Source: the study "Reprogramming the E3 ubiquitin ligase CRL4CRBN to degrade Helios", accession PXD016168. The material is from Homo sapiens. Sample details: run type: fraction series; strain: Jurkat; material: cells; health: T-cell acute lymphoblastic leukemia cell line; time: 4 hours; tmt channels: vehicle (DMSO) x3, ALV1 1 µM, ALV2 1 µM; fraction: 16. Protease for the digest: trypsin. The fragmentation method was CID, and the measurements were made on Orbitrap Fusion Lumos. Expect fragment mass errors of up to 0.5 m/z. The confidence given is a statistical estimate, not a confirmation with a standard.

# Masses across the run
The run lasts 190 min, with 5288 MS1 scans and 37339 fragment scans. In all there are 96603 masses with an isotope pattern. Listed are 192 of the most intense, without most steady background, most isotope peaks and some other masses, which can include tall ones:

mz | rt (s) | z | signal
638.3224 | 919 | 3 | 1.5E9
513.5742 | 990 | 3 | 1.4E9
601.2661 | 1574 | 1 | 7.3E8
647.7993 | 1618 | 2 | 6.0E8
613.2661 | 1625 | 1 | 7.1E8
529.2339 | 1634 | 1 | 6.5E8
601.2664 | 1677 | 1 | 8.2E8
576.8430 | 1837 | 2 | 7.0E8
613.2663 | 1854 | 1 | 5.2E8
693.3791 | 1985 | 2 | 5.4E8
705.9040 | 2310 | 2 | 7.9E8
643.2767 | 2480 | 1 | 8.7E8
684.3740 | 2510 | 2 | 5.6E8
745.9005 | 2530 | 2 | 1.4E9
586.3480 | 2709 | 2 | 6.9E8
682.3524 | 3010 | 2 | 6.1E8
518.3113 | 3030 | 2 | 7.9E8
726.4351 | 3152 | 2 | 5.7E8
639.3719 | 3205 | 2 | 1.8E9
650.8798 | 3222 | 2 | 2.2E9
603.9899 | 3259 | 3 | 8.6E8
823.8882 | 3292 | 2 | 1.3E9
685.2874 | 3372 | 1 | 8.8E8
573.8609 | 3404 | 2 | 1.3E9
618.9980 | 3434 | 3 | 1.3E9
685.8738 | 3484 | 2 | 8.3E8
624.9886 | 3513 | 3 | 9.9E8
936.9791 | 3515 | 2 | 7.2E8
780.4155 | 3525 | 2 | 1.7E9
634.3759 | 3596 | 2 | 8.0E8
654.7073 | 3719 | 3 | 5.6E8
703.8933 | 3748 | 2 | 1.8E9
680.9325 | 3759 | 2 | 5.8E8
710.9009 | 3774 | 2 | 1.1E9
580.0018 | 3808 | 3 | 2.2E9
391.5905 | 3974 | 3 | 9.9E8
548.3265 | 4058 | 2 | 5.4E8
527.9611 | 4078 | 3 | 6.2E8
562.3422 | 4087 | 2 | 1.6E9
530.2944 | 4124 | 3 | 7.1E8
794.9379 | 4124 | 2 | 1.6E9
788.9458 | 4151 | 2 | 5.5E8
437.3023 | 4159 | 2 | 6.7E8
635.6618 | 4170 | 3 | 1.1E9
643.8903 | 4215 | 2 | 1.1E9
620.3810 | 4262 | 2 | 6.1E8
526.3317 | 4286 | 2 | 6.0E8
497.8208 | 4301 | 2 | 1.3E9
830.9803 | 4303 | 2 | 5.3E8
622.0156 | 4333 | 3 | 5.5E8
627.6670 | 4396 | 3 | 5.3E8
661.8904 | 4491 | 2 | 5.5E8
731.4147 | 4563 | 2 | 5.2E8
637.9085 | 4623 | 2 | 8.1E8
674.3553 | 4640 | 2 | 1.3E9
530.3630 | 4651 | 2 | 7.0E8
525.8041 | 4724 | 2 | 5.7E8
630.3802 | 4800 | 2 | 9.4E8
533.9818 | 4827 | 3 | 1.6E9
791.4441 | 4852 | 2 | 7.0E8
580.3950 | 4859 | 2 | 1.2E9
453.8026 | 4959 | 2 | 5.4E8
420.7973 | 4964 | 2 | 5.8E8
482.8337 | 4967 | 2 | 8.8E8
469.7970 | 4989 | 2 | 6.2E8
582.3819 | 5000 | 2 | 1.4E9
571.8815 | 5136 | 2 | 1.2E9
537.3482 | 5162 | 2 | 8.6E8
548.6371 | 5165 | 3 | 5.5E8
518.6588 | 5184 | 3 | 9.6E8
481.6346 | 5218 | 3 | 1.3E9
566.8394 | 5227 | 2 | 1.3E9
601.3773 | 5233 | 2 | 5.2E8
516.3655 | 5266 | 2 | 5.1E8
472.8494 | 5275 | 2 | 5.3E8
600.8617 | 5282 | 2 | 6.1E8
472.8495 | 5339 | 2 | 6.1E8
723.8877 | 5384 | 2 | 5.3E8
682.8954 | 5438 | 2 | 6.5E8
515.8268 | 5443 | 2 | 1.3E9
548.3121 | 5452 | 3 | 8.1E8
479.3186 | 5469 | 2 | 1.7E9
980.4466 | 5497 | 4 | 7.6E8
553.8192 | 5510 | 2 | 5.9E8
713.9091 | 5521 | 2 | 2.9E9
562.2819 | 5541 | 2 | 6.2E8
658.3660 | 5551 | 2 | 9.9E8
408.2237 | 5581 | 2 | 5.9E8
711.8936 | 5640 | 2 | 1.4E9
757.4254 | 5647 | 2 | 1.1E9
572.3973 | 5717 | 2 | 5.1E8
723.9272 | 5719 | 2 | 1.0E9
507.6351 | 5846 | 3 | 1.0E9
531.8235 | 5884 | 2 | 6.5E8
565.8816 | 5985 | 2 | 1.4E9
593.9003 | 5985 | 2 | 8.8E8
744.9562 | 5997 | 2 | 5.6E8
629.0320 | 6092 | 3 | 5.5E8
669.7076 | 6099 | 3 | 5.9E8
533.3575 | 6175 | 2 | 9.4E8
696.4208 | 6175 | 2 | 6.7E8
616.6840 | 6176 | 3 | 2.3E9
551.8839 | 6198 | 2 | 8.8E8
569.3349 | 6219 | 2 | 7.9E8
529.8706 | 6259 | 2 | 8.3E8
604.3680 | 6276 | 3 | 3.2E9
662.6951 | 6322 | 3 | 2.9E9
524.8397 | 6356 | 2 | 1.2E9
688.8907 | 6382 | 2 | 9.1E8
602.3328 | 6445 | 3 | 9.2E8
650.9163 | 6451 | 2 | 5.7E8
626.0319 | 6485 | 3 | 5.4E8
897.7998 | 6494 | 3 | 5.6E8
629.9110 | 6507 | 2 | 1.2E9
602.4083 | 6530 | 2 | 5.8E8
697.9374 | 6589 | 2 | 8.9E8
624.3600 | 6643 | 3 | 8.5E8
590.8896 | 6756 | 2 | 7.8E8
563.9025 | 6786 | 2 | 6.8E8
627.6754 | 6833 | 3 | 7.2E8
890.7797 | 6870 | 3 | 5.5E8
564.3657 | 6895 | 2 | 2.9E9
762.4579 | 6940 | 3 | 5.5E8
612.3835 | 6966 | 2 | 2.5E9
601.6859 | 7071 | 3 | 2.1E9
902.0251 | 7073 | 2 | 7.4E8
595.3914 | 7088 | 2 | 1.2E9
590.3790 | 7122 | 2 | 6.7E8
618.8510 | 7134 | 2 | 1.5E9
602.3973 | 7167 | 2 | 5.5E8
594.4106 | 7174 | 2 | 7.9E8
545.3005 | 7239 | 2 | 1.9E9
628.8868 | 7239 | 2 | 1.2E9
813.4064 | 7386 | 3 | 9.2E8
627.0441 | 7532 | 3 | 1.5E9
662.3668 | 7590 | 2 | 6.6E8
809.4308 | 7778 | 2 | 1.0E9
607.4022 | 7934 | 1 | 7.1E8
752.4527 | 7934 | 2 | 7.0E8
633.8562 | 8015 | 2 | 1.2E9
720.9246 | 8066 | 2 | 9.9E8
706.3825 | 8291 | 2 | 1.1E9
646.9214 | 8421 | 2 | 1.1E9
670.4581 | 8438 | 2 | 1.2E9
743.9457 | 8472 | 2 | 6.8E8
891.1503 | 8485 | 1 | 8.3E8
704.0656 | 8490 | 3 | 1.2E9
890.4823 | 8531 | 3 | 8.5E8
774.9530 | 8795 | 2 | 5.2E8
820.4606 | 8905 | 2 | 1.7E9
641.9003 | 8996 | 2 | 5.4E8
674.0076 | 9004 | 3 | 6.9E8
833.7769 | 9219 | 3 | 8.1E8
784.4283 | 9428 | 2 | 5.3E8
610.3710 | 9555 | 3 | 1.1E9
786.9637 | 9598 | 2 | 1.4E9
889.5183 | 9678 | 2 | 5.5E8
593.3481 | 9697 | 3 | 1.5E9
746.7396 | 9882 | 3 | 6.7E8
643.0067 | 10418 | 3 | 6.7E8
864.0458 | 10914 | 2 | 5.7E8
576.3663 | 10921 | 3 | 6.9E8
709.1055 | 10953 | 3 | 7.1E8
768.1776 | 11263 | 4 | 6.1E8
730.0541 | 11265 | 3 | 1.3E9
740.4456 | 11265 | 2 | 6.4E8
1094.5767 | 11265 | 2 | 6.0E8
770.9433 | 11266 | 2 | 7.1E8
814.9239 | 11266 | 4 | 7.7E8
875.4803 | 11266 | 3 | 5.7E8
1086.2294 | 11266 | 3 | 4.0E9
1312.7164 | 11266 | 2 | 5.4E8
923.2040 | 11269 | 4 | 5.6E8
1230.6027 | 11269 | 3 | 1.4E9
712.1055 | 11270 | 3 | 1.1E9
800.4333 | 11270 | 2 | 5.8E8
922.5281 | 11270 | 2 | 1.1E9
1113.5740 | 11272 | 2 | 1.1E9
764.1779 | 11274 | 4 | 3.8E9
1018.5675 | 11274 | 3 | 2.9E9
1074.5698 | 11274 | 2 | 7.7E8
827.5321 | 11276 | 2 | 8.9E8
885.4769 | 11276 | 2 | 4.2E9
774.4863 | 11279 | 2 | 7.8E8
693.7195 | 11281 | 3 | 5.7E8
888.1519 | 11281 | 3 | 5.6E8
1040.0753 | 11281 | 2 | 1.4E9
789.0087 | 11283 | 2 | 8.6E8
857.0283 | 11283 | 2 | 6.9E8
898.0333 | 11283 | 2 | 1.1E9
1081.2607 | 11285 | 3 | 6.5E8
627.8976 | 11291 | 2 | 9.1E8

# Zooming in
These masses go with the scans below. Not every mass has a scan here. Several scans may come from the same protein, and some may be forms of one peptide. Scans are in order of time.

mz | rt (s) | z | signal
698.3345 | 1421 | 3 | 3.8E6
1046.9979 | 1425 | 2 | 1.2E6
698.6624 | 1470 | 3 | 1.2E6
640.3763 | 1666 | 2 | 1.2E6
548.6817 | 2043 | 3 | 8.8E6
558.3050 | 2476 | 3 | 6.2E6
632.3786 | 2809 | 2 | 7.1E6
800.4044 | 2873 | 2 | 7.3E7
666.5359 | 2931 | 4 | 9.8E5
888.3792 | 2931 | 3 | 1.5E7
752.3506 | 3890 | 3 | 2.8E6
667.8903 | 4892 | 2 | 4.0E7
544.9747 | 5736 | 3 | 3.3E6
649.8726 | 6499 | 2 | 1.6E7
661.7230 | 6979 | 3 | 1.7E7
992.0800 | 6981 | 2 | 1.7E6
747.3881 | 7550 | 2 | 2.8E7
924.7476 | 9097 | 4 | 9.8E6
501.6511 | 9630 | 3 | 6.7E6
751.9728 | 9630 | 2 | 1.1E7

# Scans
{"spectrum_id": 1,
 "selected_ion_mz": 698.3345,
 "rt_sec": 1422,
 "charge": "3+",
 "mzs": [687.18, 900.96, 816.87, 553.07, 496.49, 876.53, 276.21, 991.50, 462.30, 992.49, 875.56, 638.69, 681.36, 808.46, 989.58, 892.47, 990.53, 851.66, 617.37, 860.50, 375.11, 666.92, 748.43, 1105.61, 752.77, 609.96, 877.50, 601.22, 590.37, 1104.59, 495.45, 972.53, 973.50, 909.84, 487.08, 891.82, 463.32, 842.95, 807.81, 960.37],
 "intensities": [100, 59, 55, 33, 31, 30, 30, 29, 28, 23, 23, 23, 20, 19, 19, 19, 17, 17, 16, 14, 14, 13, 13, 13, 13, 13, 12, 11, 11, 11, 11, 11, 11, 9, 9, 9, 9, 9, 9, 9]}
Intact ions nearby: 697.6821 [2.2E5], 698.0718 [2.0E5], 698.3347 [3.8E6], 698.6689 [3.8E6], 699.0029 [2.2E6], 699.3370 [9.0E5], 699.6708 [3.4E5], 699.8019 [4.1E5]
Annotation: b8²⁺ at 553.07 | b7²⁺ at 496.49 | b6 at 876.53 | y2 at 276.21 | b7 at 991.50 | y4 at 462.30 | b7+i at 992.49 | y8 at 875.56 | b10²⁺ at 638.69 | y9 at 989.58 | b4 at 617.37 | b5 at 748.43 | b6+i at 877.50 | y5 at 590.37 | b8 at 1104.59 | y9²⁺ at 495.45 | y9-NH3 at 972.53 | y4+i at 463.32
Best candidate: [TMT6plex]-SQGDMQDLNGNNQSVTR
Conf.: high, 99%
Alternatives: none

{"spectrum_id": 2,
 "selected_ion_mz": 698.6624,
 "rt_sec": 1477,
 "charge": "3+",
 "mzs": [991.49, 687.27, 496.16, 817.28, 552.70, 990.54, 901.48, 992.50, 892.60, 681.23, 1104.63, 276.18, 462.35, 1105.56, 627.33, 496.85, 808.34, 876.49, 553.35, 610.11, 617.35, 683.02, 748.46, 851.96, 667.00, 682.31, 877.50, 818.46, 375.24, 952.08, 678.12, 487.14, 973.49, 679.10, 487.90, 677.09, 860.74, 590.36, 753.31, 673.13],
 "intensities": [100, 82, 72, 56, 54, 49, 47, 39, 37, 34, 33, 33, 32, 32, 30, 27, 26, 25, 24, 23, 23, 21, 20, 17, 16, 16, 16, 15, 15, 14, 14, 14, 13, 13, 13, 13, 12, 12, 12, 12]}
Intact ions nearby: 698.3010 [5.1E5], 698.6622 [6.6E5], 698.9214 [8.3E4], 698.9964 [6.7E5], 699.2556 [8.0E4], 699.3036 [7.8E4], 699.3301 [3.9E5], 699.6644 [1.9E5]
Relative to scan 1, this peptide measures about 0.98 Da heavier. The peaks in common include that scan's b4, b5, b6, b7, b8, y2, y4 and y5.
Annotation: b7 at 991.49 | y9²⁺ at 496.16 | b13²⁺ at 817.28 | b8²⁺ or y10²⁺ at 552.70 | y9 at 990.54 | b7+i at 992.50 | b8 at 1104.63 | y2 at 276.18 | y4 at 462.35 | b6 at 876.49 | y11²⁺ at 610.11 | b4 at 617.35 | b5 at 748.46 | b6+i at 877.50 | y7 at 818.46 | y3 at 375.24 | b7-H2O or y9-NH3 at 973.49 | b14²⁺ at 860.74 | y5 at 590.36 | b12²⁺ at 753.31
Best candidate: [TMT6plex]-SQGDMQDLN[Deamidated]GNNQSVTR
Conf.: low, 55%
Alternatives: [TMT6plex]-SQGDMQ[Deamidated]DLNGNNQSVTR [very low, 30%]

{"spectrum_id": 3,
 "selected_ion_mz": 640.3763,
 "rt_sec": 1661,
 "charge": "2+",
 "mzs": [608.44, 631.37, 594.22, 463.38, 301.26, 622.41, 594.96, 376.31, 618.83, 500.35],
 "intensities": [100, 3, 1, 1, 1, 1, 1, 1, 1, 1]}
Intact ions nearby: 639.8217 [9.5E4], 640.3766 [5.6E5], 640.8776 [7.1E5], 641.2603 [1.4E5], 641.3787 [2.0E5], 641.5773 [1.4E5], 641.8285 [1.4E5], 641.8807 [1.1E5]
Annotation: p-H2O²⁺ at 631.37
Best candidate: [TMT6plex]-AAGAGM[Oxidation]ISK[TMT6plex]
Conf.: fairly high, 90%
Alternatives: none

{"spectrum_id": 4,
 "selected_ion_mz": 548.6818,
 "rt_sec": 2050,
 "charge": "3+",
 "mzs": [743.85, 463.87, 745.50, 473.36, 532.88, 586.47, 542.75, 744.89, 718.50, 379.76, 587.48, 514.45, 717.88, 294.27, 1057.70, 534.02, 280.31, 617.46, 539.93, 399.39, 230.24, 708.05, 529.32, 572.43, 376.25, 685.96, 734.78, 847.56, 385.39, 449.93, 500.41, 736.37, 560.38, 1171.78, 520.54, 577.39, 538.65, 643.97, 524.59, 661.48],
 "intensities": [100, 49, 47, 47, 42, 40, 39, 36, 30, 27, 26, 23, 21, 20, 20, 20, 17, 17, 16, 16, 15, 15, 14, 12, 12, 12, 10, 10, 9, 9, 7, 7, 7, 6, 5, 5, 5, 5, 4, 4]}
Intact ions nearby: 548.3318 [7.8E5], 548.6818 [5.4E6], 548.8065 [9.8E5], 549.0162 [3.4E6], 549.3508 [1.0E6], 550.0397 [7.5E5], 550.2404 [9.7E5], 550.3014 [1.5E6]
Annotation: b4²⁺ at 463.87 | y2 at 473.36 | b7²⁺ at 586.47 | y5 at 718.50 | b5²⁺ at 514.45 | b1²⁺ at 294.27 | y8 at 1057.70 | y4 at 617.46 | b3²⁺ at 399.39 | y8²⁺ at 529.32 | y1 at 376.25 | y6 at 847.56 | y3 at 560.38 | b7 at 1171.78 | y8-H2O²⁺ at 520.54 | b7-H2O²⁺ at 577.39
Best candidate: [TMT6plex]-K[TMT6plex]PIETGSPK[TMT6plex]
Conf.: high, 99%
Alternatives: none

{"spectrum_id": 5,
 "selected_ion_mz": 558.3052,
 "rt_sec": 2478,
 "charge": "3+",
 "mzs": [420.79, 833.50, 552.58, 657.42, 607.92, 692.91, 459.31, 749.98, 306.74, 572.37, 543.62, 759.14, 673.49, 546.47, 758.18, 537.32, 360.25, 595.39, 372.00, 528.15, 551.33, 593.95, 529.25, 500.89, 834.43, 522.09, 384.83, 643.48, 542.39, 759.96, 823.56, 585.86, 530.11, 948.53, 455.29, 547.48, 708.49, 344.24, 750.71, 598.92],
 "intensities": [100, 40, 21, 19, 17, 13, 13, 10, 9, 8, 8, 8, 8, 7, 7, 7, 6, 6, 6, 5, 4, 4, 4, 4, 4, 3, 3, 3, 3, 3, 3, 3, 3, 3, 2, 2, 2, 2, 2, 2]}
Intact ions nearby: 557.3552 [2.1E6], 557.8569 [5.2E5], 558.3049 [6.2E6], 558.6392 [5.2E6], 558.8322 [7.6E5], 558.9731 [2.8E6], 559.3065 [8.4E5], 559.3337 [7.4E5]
Annotation: b5²⁺ at 420.79 | y7 at 833.50 | p-H2O³⁺ at 552.58 | b9²⁺ at 657.42 | b8²⁺ at 607.92 | b10²⁺ at 692.91 | y4 at 459.31 | b11²⁺ at 749.98 | b3²⁺ at 306.74 | y5 at 572.37 | y6 at 673.49 | y3 at 360.25 | b3-NH3 at 595.39 | b7²⁺ at 551.33 | b6²⁺ at 500.89 | y7+i at 834.43 | b5-NH3 at 823.56 | y8 at 948.53 | a2 at 455.29 | b4-NH3 at 708.49
Best candidate: [TMT6plex]-RPEIDC[Carbamidomethyl]TLVANR
Conf.: high, 99%
Alternatives: none

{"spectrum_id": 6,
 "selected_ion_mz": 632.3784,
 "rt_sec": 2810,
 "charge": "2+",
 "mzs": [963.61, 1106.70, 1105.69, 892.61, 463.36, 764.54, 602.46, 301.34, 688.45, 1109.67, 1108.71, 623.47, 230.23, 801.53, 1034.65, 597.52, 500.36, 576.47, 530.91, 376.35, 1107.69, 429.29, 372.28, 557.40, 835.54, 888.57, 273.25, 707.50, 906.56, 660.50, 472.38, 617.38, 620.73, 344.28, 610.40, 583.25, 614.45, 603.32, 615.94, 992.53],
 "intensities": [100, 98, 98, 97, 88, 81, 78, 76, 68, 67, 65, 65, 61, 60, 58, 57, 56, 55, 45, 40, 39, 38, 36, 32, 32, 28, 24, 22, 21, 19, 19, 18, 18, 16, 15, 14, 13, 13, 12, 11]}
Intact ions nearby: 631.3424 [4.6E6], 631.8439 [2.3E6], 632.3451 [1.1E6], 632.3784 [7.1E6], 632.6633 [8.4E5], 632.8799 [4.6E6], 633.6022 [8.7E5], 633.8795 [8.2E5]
Annotation: y8 at 963.61 | y7 at 892.61 | y2 at 463.36 | y5 at 764.54 | b1 at 301.34 | b6 at 688.45 | p-H2O²⁺ at 623.47 | b7 at 801.53 | b4 at 500.36 | y3 at 576.47 | y1 at 376.35 | b3 at 429.29 | b2 at 372.28 | b5 at 557.40 | y6 at 835.54 | b8 at 888.57 | a1 at 273.25 | y4 at 707.50 | a6 at 660.50 | a4 at 472.38 | a2 at 344.28
Best candidate: [TMT6plex]-AAGAGMISK[TMT6plex]
Conf.: high, 99%
Alternatives: none

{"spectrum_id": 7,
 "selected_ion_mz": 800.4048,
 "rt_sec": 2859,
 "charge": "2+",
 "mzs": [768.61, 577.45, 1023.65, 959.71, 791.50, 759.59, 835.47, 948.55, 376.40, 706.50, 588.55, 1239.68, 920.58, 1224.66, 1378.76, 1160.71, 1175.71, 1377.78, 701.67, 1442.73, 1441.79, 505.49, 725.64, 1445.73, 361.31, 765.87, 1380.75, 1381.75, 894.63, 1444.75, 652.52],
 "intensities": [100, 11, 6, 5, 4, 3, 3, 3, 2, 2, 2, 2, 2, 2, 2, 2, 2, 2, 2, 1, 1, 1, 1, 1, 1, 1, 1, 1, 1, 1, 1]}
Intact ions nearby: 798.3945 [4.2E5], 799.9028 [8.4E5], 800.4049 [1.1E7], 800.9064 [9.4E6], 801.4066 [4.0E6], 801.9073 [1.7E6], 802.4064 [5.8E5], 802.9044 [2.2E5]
Annotation: b3 at 577.45 | y6 at 1023.65 | p-H2O²⁺ at 791.50 | b5 at 835.47 | b6 at 948.55 | y1 at 376.40 | b4 at 706.50 | b8 at 1224.66 | b1 at 361.31
Best candidate: [TMT6plex]-MTDEEIM[Oxidation]EK[TMT6plex]
Conf.: high, 99%
Alternatives: none

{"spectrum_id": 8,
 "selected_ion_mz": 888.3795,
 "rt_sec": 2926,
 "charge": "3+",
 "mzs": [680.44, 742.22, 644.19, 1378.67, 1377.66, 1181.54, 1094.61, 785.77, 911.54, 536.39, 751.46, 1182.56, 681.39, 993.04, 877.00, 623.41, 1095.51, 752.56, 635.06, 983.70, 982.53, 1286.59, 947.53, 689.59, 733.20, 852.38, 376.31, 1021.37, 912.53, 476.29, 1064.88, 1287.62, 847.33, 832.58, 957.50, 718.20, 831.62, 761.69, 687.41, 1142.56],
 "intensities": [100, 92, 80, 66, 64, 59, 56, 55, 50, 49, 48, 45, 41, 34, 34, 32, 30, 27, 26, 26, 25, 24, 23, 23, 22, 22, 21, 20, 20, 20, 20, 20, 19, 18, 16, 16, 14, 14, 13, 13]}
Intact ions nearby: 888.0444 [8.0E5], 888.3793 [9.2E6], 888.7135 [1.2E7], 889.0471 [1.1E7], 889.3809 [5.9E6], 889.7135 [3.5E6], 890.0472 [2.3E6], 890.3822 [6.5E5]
Annotation: y4 at 680.44 | y12²⁺ at 742.22 | y10²⁺ at 644.19 | b10+i at 1378.67 | b10 at 1377.66 | b8 at 1181.54 | y18²⁺ at 1094.61 | y13²⁺ at 785.77 | y6 at 911.54 | y2 at 536.39 | y5 at 751.46 | b8+i at 1182.56 | y4+i at 681.39 | b14²⁺ at 877.00 | y3 at 623.41 | y5+i at 752.56 | y10-H2O²⁺ at 635.06 | b16-H2O²⁺ at 983.70 | y7 at 982.53 | y10 at 1286.59 | b10²⁺ at 689.59 | y1 at 376.31 | b17²⁺ at 1021.37 | y6+i at 912.53 | b2 at 476.29 | b18²⁺ at 1064.88 | y10+i at 1287.62 | b5 at 847.33 | b13-H2O²⁺ at 832.58 | b11²⁺ at 718.20 | b12²⁺ at 761.69 | b4 at 687.41 | y8 at 1142.56
Best candidate: [TMT6plex]-MDPNC[Carbamidomethyl]SC[Carbamidomethyl]SPVGSC[Carbamidomethyl]AC[Carbamidomethyl]AGSC[Carbamidomethyl]K[TMT6plex]
Conf.: high, 99%
Alternatives: none

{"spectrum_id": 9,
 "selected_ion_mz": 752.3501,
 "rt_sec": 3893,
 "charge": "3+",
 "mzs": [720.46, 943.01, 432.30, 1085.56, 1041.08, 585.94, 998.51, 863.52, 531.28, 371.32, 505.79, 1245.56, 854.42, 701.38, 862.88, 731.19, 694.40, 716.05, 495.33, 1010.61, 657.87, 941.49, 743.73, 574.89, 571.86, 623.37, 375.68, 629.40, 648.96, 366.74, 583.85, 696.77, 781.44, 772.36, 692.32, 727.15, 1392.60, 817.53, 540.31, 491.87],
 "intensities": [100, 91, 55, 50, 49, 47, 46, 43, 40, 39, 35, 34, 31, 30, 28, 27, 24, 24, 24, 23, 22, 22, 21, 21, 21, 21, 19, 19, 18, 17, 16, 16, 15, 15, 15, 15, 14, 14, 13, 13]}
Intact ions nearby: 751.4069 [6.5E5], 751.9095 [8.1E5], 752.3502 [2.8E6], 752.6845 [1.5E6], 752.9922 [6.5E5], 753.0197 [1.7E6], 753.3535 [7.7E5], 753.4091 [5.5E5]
Annotation: b14²⁺ at 943.01 | b6²⁺ at 432.30 | y9 at 1085.56 | b16²⁺ at 1041.08 | b8²⁺ at 585.94 | y8 at 998.51 | b6 at 863.52 | y4 at 531.28 | y3 at 371.32 | b7²⁺ at 505.79 | y10 at 1245.56 | y6 at 854.42 | b11²⁺ at 701.38 | b13²⁺ at 862.88 | y5 at 694.40 | b2 at 495.33 | b7 at 1010.61 | b10²⁺ at 657.87 | y7 at 941.49 | y10²⁺ at 623.37 | b5²⁺ at 375.68 | b9²⁺ at 629.40 | b10-H2O²⁺ at 648.96 | y11²⁺ at 696.77 | b12²⁺ at 781.44 | b12-H2O²⁺ at 772.36 | b11-H2O²⁺ at 692.32 | y11 at 1392.60
Best candidate: [TMT6plex]-HQPSALFC[Carbamidomethyl]SGSC[Carbamidomethyl]YC[Carbamidomethyl]PVR
Conf.: high, 99%
Alternatives: none

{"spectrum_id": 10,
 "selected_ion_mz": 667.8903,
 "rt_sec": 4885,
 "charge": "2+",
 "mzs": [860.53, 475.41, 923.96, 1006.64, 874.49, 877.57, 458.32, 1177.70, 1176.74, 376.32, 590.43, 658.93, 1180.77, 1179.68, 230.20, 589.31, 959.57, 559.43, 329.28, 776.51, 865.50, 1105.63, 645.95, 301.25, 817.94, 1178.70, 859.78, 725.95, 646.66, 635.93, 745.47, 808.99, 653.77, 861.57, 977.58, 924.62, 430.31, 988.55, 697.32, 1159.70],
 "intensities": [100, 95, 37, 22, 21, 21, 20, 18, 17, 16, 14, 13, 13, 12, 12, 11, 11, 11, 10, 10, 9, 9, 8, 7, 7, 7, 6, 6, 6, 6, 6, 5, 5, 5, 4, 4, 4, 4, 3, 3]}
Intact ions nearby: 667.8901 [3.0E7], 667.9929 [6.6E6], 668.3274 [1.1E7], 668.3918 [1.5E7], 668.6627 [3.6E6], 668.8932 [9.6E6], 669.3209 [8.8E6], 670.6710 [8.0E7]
Annotation: b5 at 860.53 | y2 at 475.41 | y6 at 1006.64 | y5 at 877.57 | b2 at 458.32 | y1 at 376.32 | y3 at 590.43 | p-H2O²⁺ at 658.93 | b6 at 959.57 | b3 at 559.43 | b1 at 329.28 | y4 at 776.51 | a1 at 301.25 | b4 at 745.47 | b5+i at 861.57 | a2 at 430.31 | y6-H2O at 988.55
Best candidate: [TMT6plex]-VETWDVK[TMT6plex]
Conf.: high, 99%
Alternatives: none

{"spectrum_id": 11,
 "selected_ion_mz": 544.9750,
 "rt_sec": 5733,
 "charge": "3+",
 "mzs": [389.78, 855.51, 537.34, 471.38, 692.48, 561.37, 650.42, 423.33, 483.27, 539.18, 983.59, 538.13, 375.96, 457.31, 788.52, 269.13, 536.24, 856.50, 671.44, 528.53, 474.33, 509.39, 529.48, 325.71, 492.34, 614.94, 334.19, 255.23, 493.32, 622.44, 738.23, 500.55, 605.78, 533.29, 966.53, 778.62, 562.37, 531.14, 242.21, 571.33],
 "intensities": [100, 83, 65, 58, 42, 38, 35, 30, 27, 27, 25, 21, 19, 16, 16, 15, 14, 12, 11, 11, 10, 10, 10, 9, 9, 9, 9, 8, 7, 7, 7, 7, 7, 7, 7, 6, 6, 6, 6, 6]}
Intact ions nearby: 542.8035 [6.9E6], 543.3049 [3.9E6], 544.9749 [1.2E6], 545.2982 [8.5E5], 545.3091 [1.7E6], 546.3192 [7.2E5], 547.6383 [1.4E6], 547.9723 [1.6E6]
Annotation: b5²⁺ at 389.78 | y7 at 855.51 | b3 at 537.34 | b6²⁺ at 471.38 | y6 at 692.48 | y5 at 561.37 | b4 at 650.42 | y8-H2O²⁺ at 483.27 | p-H2O³⁺ at 539.18 | y8 at 983.59 | y4-NH3 at 457.31 | b3²⁺ at 269.13 | y7+i at 856.50 | b10-H2O²⁺ at 671.44 | y4 at 474.33 | a3 at 509.39 | b4²⁺ at 325.71 | y8²⁺ at 492.34 | b9-H2O²⁺ at 614.94 | a4 at 622.44 | y8-NH3 at 966.53 | b5 at 778.62 | y5+i at 562.37 | b8-H2O²⁺ at 571.33
Best candidate: [TMT6plex]-LGHIQYMSSIVR
Conf.: high, 99%
Alternatives: none

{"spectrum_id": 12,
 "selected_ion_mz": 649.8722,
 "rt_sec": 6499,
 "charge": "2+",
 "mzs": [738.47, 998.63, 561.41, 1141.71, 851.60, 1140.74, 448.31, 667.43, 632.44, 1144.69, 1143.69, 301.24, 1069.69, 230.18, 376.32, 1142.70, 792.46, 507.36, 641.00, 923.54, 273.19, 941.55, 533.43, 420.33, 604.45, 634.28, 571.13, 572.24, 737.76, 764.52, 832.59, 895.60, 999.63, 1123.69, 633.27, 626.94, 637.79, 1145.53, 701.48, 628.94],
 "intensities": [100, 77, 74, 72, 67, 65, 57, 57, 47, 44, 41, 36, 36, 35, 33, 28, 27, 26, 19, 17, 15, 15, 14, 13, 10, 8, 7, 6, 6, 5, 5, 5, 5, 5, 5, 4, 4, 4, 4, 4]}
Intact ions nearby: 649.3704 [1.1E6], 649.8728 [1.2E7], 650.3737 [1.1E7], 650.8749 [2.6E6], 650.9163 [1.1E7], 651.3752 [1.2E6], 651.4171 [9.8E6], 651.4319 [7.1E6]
Annotation: y4 at 738.47 | y6 at 998.63 | b3 at 561.41 | y5 at 851.60 | b2 at 448.31 | y3 at 667.43 | b4 at 632.44 | b1 at 301.24 | y1 at 376.32 | b5 at 792.46 | y2 at 507.36 | p-H2O²⁺ at 641.00 | b6 at 923.54 | a1 at 273.19 | a3 at 533.43 | a2 at 420.33 | a4 at 604.45 | a5 at 764.52 | a6 at 895.60 | y6+i at 999.63 | b4+i at 633.27
Best candidate: [TMT6plex]-AFLAC[Carbamidomethyl]MK[TMT6plex]
Conf.: high, 99%
Alternatives: none

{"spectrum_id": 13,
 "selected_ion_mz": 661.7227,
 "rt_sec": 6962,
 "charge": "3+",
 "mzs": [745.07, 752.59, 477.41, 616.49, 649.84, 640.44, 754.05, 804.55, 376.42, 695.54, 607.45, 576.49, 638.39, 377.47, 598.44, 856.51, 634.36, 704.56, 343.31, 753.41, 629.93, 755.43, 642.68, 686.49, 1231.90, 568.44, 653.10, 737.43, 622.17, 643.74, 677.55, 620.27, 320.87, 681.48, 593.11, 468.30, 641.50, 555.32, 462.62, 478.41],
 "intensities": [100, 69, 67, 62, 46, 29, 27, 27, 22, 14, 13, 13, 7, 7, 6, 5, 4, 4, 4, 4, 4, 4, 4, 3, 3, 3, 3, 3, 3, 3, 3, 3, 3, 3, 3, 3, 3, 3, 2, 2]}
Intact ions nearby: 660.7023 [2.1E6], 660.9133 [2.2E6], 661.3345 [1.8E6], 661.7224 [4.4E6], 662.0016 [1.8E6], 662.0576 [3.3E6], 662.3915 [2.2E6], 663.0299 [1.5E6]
Annotation: b13-H2O²⁺ at 745.07 | b5 at 752.59 | y2 at 477.41 | y10²⁺ at 616.49 | b13²⁺ at 754.05 | b14²⁺ at 804.55 | y1 at 376.42 | b12-H2O²⁺ at 695.54 | y10-H2O²⁺ at 607.45 | y3 at 576.49 | y1+i at 377.47 | b12²⁺ at 704.56 | b1 at 343.31 | b5+i at 753.41 | y10 at 1231.90 | b3 at 568.44 | y4 at 677.55 | b4 at 681.48 | y2+i at 478.41
Best candidate: [TMT6plex]-IPQLAPPASDSTVTK[TMT6plex]
Conf.: high, 99%
Alternatives: none

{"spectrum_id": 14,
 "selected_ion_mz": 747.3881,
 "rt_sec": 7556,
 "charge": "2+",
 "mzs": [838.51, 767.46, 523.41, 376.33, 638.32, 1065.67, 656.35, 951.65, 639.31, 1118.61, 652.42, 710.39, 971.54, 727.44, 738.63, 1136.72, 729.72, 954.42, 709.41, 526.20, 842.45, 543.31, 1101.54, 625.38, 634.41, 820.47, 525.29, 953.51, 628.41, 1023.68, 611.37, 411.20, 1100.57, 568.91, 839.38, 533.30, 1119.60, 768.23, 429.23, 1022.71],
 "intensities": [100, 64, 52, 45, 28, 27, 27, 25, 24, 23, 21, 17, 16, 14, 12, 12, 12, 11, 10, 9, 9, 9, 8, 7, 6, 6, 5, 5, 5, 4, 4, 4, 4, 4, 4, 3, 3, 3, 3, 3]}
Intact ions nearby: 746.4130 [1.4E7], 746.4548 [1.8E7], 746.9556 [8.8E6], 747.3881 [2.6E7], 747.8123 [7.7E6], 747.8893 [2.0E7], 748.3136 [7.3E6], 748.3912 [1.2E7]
Annotation: y5 at 838.51 | y4 at 767.46 | y2 at 523.41 | y1 at 376.33 | b6-H2O at 638.32 | y7 at 1065.67 | b6 at 656.35 | y6 at 951.65 | b10 at 1118.61 | y3 at 652.42 | b7-NH3 at 710.39 | b9 at 971.54 | b7 at 727.44 | p-H2O²⁺ at 738.63 | y8 at 1136.72 | b9-NH3 at 954.42 | b7-H2O at 709.41 | b5-NH3 at 526.20 | b8 at 842.45 | b5 at 543.31 | b10-NH3 at 1101.54 | y9²⁺ at 625.38 | y3-H2O at 634.41 | y5-H2O at 820.47 | b5-H2O at 525.29 | b9-H2O at 953.51 | a6 at 628.41 | b4-H2O at 411.20 | b10-H2O at 1100.57 | y8²⁺ at 568.91 | y5+i at 839.38 | y7²⁺ at 533.30 | b4 at 429.23
Best candidate: EDIANLADEFK[TMT6plex]
Conf.: high, 99%
Alternatives: none

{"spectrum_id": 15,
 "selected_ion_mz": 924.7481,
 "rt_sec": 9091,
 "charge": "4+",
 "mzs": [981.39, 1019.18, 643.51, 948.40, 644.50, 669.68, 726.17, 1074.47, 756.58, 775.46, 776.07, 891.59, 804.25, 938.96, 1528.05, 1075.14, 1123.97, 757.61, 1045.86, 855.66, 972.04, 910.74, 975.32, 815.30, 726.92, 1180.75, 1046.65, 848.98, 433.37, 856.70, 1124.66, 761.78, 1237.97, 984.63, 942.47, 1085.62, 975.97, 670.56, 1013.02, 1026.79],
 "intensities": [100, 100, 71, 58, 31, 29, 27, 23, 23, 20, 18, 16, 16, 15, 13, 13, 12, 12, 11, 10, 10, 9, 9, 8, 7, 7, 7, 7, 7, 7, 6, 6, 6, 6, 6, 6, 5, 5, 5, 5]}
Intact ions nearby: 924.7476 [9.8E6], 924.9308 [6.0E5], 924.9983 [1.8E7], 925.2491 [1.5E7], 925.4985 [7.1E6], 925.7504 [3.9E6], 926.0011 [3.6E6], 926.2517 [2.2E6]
Annotation: y4 at 643.51 | y4+i at 644.50 | b11²⁺ at 669.68 | b12²⁺ at 726.17 | y19²⁺ at 1074.47 | y5 at 756.58 | b13²⁺ at 775.46 | b24³⁺ at 891.59 | b14²⁺ at 804.25 | y20²⁺ at 1123.97 | y5+i at 757.61 | y18²⁺ at 1045.86 | y6 at 855.66 | y2 at 433.37 | y6+i at 856.70 | b8 at 984.63 | b9 at 1085.62
Best candidate: [TMT6plex]-EAEAGPAETHDLVGPELTSGHNTQGLVLPLGK[TMT6plex]
Conf.: fairly high, 90%
Alternatives: none

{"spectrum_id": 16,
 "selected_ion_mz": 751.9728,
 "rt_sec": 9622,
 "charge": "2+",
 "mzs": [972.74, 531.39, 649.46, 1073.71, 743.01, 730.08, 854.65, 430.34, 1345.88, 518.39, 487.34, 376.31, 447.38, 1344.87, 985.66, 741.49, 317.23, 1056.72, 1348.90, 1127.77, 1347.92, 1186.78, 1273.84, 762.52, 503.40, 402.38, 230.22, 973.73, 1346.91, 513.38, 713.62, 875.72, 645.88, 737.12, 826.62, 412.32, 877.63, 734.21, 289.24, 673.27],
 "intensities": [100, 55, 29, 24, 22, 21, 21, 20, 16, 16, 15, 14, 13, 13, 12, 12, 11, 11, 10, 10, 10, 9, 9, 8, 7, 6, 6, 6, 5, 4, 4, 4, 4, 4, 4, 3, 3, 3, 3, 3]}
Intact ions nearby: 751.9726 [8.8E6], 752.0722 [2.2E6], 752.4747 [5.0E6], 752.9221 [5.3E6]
Annotation: y7 at 972.74 | b3 at 531.39 | y4 at 649.46 | y8 at 1073.71 | p-H2O²⁺ at 743.01 | b6 at 854.65 | b2 at 430.34 | y3 at 518.39 | y1 at 376.31 | y2 at 447.38 | b7 at 985.66 | b5 at 741.49 | b1 at 317.23 | b8 at 1056.72 | b9 at 1127.77 | y9 at 1186.78 | y5 at 762.52 | a3 at 503.40 | a2 at 402.38 | y7+i at 973.73 | b3-H2O at 513.38 | a5 at 713.62 | y6 at 875.72 | a6 at 826.62 | b2-H2O at 412.32 | a1 at 289.24
Best candidate: [TMT6plex]-SLTPLIMAAK[TMT6plex]
Conf.: high, 99%
Alternatives: none

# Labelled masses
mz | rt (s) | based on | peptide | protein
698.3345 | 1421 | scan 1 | [TMT6plex]-SQGDMQDLNGNNQSVTR | STAT3
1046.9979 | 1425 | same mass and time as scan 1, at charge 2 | [TMT6plex]-SQGDMQDLNGNNQSVTR | STAT3
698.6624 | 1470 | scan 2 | [TMT6plex]-SQGDMQDLN[Deamidated]GNNQSVTR (site uncertain) | STAT3
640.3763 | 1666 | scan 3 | [TMT6plex]-AAGAGM[Oxidation]ISK[TMT6plex] | NMD3
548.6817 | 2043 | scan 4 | [TMT6plex]-K[TMT6plex]PIETGSPK[TMT6plex] | SRSF11
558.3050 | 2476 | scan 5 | [TMT6plex]-RPEIDC[Carbamidomethyl]TLVANR | PXYLP1
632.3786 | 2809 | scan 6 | [TMT6plex]-AAGAGMISK[TMT6plex] | NMD3
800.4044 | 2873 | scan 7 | [TMT6plex]-MTDEEIM[Oxidation]EK[TMT6plex] | PAK2
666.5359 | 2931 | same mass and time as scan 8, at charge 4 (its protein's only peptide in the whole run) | [TMT6plex]-MDPNC[Carbamidomethyl]SC[Carbamidomethyl]SPVGSC[Carbamidomethyl]AC[Carbamidomethyl]AGSC[Carbamidomethyl]K[TMT6plex] | MT1X (rests on one peptide)
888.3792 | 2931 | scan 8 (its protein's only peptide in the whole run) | [TMT6plex]-MDPNC[Carbamidomethyl]SC[Carbamidomethyl]SPVGSC[Carbamidomethyl]AC[Carbamidomethyl]AGSC[Carbamidomethyl]K[TMT6plex] | MT1X (rests on one peptide)
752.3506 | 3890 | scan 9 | [TMT6plex]-HQPSALFC[Carbamidomethyl]SGSC[Carbamidomethyl]YC[Carbamidomethyl]PVR | PXYLP1
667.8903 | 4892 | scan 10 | [TMT6plex]-VETWDVK[TMT6plex] | NBEAL2
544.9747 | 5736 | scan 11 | [TMT6plex]-LGHIQYMSSIVR | NBEAL2
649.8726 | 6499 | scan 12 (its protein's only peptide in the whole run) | [TMT6plex]-AFLAC[Carbamidomethyl]MK[TMT6plex] | FAM120C (rests on one peptide)
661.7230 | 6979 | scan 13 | [TMT6plex]-IPQLAPPASDSTVTK[TMT6plex] | PKN2
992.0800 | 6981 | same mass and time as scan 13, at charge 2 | [TMT6plex]-IPQLAPPASDSTVTK[TMT6plex] | PKN2
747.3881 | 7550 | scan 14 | EDIANLADEFK[TMT6plex] | ACO2
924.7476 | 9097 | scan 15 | [TMT6plex]-EAEAGPAETHDLVGPELTSGHNTQGLVLPLGK[TMT6plex] | NBEAL2
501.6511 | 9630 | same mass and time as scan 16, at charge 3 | [TMT6plex]-SLTPLIMAAK[TMT6plex] | PAK2
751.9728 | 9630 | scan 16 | [TMT6plex]-SLTPLIMAAK[TMT6plex] | PAK2

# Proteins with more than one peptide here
- Scans 5 and 9: 2 peptides of 2-phosphoxylose phosphatase 1 (PXYLP1, Q8TE99). These scans cover residues 111-122 and 234-250 of its 480 residues.
- Scans 7 and 16: 2 peptides of Serine/threonine-protein kinase PAK 2 (PAK2, Q13177). These scans cover residues 227-235 and 508-517 of its 524 residues.
- Scans 10, 11 and 15: 3 peptides of Neurobeachin-like protein 2 (NBEAL2, Q6ZNJ1). These scans cover residues 877-883, 908-939 and 1039-1050 of its 2754 residues.